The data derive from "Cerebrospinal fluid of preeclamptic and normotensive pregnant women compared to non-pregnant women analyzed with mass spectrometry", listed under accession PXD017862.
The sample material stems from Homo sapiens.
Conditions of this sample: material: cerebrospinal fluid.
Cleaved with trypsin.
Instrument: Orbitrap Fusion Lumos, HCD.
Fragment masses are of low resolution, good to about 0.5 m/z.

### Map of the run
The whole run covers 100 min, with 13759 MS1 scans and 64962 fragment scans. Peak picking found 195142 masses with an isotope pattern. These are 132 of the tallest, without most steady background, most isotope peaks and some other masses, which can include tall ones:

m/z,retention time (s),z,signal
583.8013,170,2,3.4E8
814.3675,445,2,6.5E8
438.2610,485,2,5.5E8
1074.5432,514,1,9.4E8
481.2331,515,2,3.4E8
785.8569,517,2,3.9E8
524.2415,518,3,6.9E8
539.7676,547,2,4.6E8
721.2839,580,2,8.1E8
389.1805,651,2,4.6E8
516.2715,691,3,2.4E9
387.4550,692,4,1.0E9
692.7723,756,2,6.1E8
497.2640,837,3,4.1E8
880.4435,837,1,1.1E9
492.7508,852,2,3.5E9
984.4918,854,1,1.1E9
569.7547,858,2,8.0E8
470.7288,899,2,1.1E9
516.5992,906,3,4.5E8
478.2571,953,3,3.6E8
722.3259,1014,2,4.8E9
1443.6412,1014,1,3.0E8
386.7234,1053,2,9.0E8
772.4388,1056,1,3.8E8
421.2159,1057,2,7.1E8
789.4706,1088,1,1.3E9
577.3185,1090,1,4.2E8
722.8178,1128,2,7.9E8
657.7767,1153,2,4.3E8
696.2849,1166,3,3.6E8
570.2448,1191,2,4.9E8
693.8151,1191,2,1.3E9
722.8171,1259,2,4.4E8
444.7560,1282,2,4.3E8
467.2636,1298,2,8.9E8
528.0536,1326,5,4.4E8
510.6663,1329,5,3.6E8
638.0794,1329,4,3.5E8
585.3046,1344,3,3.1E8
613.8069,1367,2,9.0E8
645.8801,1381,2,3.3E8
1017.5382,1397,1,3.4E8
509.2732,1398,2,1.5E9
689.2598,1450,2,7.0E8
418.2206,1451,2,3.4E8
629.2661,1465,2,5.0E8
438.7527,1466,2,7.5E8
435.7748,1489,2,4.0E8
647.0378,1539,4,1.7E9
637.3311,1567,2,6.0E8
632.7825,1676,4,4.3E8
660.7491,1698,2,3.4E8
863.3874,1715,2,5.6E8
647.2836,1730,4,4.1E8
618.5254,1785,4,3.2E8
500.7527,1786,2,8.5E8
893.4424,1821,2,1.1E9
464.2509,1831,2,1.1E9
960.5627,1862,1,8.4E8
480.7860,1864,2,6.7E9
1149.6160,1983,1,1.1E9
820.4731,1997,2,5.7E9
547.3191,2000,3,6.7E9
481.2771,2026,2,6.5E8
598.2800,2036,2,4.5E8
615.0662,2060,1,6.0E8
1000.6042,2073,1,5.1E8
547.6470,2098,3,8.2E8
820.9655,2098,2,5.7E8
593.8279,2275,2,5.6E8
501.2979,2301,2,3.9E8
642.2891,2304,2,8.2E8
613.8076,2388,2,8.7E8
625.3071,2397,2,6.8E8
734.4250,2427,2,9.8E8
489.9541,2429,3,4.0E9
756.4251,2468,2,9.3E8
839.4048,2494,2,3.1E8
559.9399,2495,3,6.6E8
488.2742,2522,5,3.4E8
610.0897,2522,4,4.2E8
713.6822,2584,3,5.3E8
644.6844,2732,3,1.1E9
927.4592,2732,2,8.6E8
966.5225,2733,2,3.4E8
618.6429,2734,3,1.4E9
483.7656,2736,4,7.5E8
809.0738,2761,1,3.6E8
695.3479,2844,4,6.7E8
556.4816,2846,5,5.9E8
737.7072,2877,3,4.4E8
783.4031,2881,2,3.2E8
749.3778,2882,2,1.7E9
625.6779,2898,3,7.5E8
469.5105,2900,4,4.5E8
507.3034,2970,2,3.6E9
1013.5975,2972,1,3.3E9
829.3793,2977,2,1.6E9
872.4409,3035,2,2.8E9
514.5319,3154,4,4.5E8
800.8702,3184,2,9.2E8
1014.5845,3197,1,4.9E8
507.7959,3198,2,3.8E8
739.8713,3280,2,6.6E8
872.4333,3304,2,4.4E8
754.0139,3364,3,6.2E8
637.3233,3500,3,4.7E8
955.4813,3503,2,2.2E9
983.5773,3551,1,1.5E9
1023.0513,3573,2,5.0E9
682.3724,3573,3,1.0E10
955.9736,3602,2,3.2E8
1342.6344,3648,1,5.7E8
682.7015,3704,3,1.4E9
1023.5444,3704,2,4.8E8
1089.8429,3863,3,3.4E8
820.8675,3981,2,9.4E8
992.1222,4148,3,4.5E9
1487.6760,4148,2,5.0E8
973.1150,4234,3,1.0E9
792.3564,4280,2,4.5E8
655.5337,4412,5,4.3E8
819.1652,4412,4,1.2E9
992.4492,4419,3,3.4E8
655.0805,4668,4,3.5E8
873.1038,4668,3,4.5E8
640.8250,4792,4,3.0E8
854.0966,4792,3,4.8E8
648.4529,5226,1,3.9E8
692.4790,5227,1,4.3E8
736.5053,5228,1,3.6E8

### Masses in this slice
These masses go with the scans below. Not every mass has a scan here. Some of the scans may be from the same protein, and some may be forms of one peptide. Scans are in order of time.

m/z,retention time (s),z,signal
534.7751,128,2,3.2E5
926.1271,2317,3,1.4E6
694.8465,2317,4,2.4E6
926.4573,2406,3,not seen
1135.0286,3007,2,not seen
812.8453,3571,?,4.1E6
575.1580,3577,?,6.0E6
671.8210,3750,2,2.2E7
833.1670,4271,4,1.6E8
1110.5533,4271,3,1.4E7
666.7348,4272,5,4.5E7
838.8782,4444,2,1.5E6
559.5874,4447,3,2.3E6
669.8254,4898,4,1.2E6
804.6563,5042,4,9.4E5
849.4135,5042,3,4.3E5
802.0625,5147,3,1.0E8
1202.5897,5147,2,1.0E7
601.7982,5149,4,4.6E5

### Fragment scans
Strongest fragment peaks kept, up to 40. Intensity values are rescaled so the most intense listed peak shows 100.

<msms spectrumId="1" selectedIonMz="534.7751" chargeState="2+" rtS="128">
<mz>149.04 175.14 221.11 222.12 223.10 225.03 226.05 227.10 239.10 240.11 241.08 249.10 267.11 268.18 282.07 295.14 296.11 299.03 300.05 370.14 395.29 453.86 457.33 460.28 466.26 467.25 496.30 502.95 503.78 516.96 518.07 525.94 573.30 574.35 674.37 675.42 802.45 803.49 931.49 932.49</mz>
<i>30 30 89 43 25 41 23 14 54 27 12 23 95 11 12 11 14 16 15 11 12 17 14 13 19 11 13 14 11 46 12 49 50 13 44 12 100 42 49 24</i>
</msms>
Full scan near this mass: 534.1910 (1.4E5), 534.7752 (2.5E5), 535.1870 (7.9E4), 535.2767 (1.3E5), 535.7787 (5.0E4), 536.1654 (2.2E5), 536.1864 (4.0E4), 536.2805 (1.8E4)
What each peak is: y1 at 175.14; a2 at 239.10; b2-H2O at 249.10; b2 at 267.11; b3 at 395.29; y8 2+ at 466.26; b4 at 496.30; precursor-H2O 2+ at 525.94; y5 at 573.30; y5 isotope at 574.35; y6 at 674.37; y6 isotope at 675.42; y7 at 802.45; y7 isotope at 803.49; y8 at 931.49; y8 isotope at 932.49
Suggested sequence: HEKTPVSDR [almost certain]

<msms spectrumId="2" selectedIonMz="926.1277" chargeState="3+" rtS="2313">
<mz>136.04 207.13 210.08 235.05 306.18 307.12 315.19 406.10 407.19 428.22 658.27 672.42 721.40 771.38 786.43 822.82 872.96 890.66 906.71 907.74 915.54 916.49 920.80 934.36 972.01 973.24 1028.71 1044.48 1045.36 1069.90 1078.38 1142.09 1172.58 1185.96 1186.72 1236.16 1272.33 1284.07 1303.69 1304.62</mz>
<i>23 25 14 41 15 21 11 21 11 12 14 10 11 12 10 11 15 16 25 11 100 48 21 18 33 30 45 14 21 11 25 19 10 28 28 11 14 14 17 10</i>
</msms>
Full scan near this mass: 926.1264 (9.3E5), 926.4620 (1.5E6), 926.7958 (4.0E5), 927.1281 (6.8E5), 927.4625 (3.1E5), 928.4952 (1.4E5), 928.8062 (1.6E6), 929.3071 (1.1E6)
What each peak is: imm(Y) at 136.04; a2 at 207.13; b2 at 235.05; b3 at 306.18; y2 at 307.12; y3 at 406.10; b7 at 721.40; y6 at 771.38; y16 2+ at 915.54; y17 2+ at 972.01; y18 2+ at 1028.71; y9 or b10 at 1044.48; y19 2+ at 1078.38; y20 2+ at 1142.09; y10 at 1172.58; y21 2+ or b22 2+ at 1185.96; y11 at 1303.69; y11 isotope at 1304.62
Suggested sequence: YAATSQVLLPSKDVMQGTDEHVVC(cam)K [almost certain]

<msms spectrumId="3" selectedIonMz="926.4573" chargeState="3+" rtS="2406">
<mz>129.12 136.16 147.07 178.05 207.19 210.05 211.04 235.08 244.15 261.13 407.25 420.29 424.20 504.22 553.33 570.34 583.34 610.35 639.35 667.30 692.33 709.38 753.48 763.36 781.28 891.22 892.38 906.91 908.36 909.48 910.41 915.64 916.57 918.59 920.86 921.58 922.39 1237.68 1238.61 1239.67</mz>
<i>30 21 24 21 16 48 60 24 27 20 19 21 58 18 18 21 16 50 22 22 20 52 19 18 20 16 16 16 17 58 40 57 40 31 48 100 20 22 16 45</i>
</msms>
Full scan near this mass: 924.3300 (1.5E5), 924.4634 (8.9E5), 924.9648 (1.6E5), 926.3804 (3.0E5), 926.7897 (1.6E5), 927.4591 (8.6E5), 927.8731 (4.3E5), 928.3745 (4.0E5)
What each peak is: -
Suggested sequence: unidentified

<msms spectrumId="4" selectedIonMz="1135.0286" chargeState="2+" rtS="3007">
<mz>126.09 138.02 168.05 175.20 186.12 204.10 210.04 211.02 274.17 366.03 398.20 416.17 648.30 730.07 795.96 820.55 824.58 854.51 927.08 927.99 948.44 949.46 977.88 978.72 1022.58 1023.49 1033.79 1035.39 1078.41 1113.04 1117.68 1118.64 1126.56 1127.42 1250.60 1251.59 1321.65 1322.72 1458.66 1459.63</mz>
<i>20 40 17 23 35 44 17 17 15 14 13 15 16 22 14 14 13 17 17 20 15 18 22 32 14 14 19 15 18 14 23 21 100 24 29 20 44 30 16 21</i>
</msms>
What each peak is: b2-H2O at 168.05; y1 at 175.20; b2 at 186.12; b4-H2O at 398.20; b4 at 416.17; y5 at 648.30; y12 2+ at 730.07; b8 at 948.44; y16 2+ at 977.88; y8 at 1022.58; y18 2+ at 1078.41; y10 at 1250.60; y10 isotope at 1251.59; y11 at 1321.65; y11 isotope at 1322.72; y12 at 1458.66
Suggested sequence: NAETFTFHADIC(cam)TLSEKER [almost certain]

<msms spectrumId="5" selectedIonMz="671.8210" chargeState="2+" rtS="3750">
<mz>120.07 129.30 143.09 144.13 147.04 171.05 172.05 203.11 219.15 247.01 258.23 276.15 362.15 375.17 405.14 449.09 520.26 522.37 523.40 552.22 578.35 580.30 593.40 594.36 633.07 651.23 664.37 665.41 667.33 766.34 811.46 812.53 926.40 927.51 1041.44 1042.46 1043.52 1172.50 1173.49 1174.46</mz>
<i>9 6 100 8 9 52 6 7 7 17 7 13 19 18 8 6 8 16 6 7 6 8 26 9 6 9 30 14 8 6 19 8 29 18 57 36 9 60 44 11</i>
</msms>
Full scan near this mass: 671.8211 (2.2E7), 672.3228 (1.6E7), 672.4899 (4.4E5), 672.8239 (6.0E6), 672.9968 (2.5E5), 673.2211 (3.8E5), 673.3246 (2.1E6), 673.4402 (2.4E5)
What each peak is: imm(F) at 120.07; a2 at 143.09; y1 at 147.04; b2 at 171.05; y2-H2O at 258.23; y2 at 276.15; y3 at 375.17; y4 at 522.37; y4 isotope at 523.40; y5 at 593.40; y5 isotope at 594.36; a6 at 651.23; y6 at 664.37; y6 isotope at 665.41; y7 at 811.46; y7 isotope at 812.53; y8 at 926.40; y8 isotope at 927.51; y9 at 1041.44; y9 isotope at 1042.46; y10 at 1172.50; y10 isotope at 1173.49
Suggested sequence: AVMDDFAAFVEK [almost certain]

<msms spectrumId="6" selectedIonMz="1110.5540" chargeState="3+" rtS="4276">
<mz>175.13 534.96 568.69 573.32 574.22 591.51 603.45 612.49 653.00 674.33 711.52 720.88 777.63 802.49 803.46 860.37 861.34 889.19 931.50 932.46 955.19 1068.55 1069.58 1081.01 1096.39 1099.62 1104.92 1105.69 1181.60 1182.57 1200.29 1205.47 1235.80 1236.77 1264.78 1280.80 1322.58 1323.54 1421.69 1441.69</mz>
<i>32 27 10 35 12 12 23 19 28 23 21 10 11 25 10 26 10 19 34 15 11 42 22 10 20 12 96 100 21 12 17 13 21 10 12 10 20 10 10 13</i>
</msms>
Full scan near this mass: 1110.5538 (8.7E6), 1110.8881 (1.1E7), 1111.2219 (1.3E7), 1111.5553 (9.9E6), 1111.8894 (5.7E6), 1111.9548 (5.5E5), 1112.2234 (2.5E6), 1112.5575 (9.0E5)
Relative to scan 1, this peptide measures about 2261.10 Da heavier. Recurring here: that scan's y1, y5, y6, y7 and y8.
What each peak is: y1 at 175.13; y9 2+ at 534.96; b9 2+ at 568.69; y5 at 573.32; y5 isotope at 574.22; y10 2+ at 591.51; b10 2+ at 612.49; y6 at 674.33; b12 2+ at 711.52; y12 2+ at 720.88; y13 2+ at 777.63; y7 at 802.49; y7 isotope at 803.46; b7 at 860.37; b7 isotope at 861.34; b15 2+ at 889.19; y8 at 931.50; y8 isotope at 932.46; y16 2+ at 955.19; y9 at 1068.55; y9 isotope at 1069.58; precursor-H2O 3+ at 1104.92; y10 at 1181.60; y10 isotope at 1182.57; b20 2+ at 1200.29; b10-H2O at 1205.47; y21 2+ at 1235.80; b21 2+ at 1264.78; y11 at 1280.80; b11 at 1322.58; b11 isotope at 1323.54; b12 at 1421.69
Suggested sequence: RMPC(cam)AEDYLSVVLNQLC(cam)VLHEKTPVSDR [almost certain]

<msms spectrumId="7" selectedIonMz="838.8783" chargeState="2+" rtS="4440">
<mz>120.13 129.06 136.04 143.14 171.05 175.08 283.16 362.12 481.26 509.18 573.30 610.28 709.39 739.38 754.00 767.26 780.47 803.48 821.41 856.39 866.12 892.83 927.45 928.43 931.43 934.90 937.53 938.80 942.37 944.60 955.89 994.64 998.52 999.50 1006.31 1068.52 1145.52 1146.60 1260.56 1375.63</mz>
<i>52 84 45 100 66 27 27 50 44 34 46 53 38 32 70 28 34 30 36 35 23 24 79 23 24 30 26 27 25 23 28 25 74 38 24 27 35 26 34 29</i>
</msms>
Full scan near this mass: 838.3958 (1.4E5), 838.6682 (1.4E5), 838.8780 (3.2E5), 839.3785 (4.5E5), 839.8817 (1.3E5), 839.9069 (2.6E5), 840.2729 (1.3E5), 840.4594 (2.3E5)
Compared with scan 5, the neutral mass is about 334.11 Da heavier. Recurring here: that scan's b2. Moved by the same mass: scan 5's y1 to 481.26 (y4 here), y2 to 610.28 (y5 here), y3 to 709.39 (y6 here), y4 to 856.39 (y7 here), y5 to 927.45 (y8 here).
What each peak is: imm(F) at 120.13; y1-H2O at 129.06; a2 at 143.14; b2 at 171.05; y4 at 481.26; y10 2+ at 573.30; y5 at 610.28; y6 at 709.39; y13 2+ at 754.00; y14 2+ at 803.48; b8 at 821.41; y7 at 856.39; y8 at 927.45; y8 isotope at 928.43; y9 at 998.52; y9 isotope at 999.50; y10 at 1145.52; y10 isotope at 1146.60; y11 at 1260.56; y12 at 1375.63
Suggested sequence: AVMDDFAAFVEKCCK [almost certain]

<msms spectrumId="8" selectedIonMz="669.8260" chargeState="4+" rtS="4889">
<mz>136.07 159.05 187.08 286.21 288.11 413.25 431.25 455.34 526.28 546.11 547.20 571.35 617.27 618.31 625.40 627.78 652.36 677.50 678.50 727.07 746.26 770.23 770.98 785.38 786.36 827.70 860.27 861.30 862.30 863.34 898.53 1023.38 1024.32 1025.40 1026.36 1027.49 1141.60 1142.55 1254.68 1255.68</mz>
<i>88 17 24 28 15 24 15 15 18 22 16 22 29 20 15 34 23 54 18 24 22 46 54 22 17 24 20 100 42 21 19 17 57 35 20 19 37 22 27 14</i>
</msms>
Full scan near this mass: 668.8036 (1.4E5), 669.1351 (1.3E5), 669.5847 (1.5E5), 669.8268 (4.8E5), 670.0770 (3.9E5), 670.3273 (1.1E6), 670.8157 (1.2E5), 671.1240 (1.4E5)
What each peak is: -
Suggested sequence: unassigned

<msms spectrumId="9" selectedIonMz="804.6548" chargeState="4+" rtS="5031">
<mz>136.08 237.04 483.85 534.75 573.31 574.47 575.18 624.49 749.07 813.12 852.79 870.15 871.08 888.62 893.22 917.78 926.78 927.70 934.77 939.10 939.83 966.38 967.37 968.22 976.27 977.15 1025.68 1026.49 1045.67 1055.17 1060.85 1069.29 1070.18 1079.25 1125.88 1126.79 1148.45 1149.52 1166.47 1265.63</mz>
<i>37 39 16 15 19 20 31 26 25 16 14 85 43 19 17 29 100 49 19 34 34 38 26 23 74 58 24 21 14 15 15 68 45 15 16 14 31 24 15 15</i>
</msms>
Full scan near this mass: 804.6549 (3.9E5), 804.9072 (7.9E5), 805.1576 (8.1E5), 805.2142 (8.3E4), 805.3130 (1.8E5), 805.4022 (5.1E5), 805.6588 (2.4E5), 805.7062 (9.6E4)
What each peak is: imm(Y) at 136.08; b8 2+ at 483.85; y9 2+ at 534.75; y5 at 573.31; y13 2+ at 749.07; y14 2+ at 813.12; y15 2+ at 870.15; y16 2+ at 926.78; b8 at 966.38; b8 isotope at 967.37; y17 2+ at 976.27; y18 2+ at 1025.68; y19 2+ at 1069.29; b9 at 1079.25; y20 2+ at 1125.88; b10-H2O at 1148.45; b10 at 1166.47; b11 at 1265.63
Suggested sequence: RMPCAEDYLSVVLNQLCVLHEKTPVSDR [highly likely]

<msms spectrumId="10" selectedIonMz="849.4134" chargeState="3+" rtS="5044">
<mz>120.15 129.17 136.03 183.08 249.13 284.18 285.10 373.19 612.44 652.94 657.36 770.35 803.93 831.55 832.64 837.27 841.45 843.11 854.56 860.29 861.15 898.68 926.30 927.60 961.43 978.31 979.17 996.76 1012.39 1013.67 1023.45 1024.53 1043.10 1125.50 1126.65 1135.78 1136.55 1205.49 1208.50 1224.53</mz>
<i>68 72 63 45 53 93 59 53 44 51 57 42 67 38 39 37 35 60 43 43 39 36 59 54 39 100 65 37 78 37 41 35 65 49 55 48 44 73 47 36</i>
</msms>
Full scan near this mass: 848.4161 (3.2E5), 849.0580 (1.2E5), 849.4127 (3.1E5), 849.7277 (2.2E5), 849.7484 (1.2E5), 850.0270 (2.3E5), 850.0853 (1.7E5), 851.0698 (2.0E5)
What each peak is: a1 at 129.17; imm(Y) at 136.03; b6 2+ at 373.19; b10 2+ at 612.44; y5 at 657.36; y6 at 770.35; b7 at 860.29; y7 at 898.68; y8 at 1012.39; b8 at 1023.45; y9 at 1125.50; y10 at 1224.53
Suggested sequence: RMPC(cam)AEDYLSVVLNQLC(cam)VLHE [almost certain]

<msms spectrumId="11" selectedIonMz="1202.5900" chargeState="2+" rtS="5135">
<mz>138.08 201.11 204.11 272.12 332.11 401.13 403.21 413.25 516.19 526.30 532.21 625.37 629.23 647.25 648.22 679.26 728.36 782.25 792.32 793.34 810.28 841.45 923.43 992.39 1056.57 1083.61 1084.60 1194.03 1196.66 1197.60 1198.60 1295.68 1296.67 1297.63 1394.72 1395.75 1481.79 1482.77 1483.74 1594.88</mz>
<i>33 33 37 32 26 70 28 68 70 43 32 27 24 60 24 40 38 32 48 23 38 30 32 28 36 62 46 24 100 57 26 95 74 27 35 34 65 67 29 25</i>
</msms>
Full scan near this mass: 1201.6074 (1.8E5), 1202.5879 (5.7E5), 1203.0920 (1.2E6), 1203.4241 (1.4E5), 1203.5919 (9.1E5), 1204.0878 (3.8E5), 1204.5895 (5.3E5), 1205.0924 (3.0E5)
What each peak is: a2 at 201.11; b3 at 332.11; b4 at 403.21; y3 at 413.25; y4 at 526.30; b5 at 532.21; y5 at 625.37; b6-H2O at 629.23; b6 at 647.25; b6 isotope at 648.22; y6 at 728.36; a7 at 782.25; b7-H2O at 792.32; b7-H2O isotope at 793.34; b7 at 810.28; y7 at 841.45; b8 at 923.43; b9-H2O at 992.39; y9 at 1083.61; y9 isotope at 1084.60; y10 at 1196.66; y10 isotope at 1197.60; y11 at 1295.68; y11 isotope at 1296.67; y12 at 1394.72; y12 isotope at 1395.75; y13 at 1481.79; y13 isotope at 1482.77; y14 at 1594.88
Suggested sequence: MPCAEDYLSVVLNQLCVLHEK [almost certain]

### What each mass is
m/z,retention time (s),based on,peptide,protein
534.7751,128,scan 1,HEKTPVSDR,ALB
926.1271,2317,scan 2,YAATSQVLLPSKDVMQGTDEHVVC(cam)K,IGHM
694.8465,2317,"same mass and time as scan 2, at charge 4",YAATSQVLLPSKDVMQGTDEHVVC(cam)K,IGHM
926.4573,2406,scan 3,unassigned,-
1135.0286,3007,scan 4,NAETFTFHADIC(cam)TLSEKER,ALB
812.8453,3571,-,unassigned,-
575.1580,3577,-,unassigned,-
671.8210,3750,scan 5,AVMDDFAAFVEK,ALB
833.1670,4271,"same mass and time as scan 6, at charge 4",RMPC(cam)AEDYLSVVLNQLC(cam)VLHEKTPVSDR,ALB
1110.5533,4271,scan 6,RMPC(cam)AEDYLSVVLNQLC(cam)VLHEKTPVSDR,ALB
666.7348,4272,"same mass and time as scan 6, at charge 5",RMPC(cam)AEDYLSVVLNQLC(cam)VLHEKTPVSDR,ALB
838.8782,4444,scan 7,AVMDDFAAFVEKCCK,ALB
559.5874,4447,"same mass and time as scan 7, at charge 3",AVMDDFAAFVEKCCK,ALB
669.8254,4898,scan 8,unassigned,-
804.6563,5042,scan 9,RMPCAEDYLSVVLNQLCVLHEKTPVSDR,ALB
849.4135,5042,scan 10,RMPC(cam)AEDYLSVVLNQLC(cam)VLHE,ALB
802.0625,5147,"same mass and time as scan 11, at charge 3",MPCAEDYLSVVLNQLCVLHEK,ALB
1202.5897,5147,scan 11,MPCAEDYLSVVLNQLCVLHEK,ALB
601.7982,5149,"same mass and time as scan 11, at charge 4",MPCAEDYLSVVLNQLCVLHEK,ALB

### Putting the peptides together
- Scans 1, 4, 5, 6, 7, 9, 10 and 11: 7 peptides of Albumin (ALB, P02768). These scans cover residues 469-496, 527-545 and 570-584 of its 609 residues.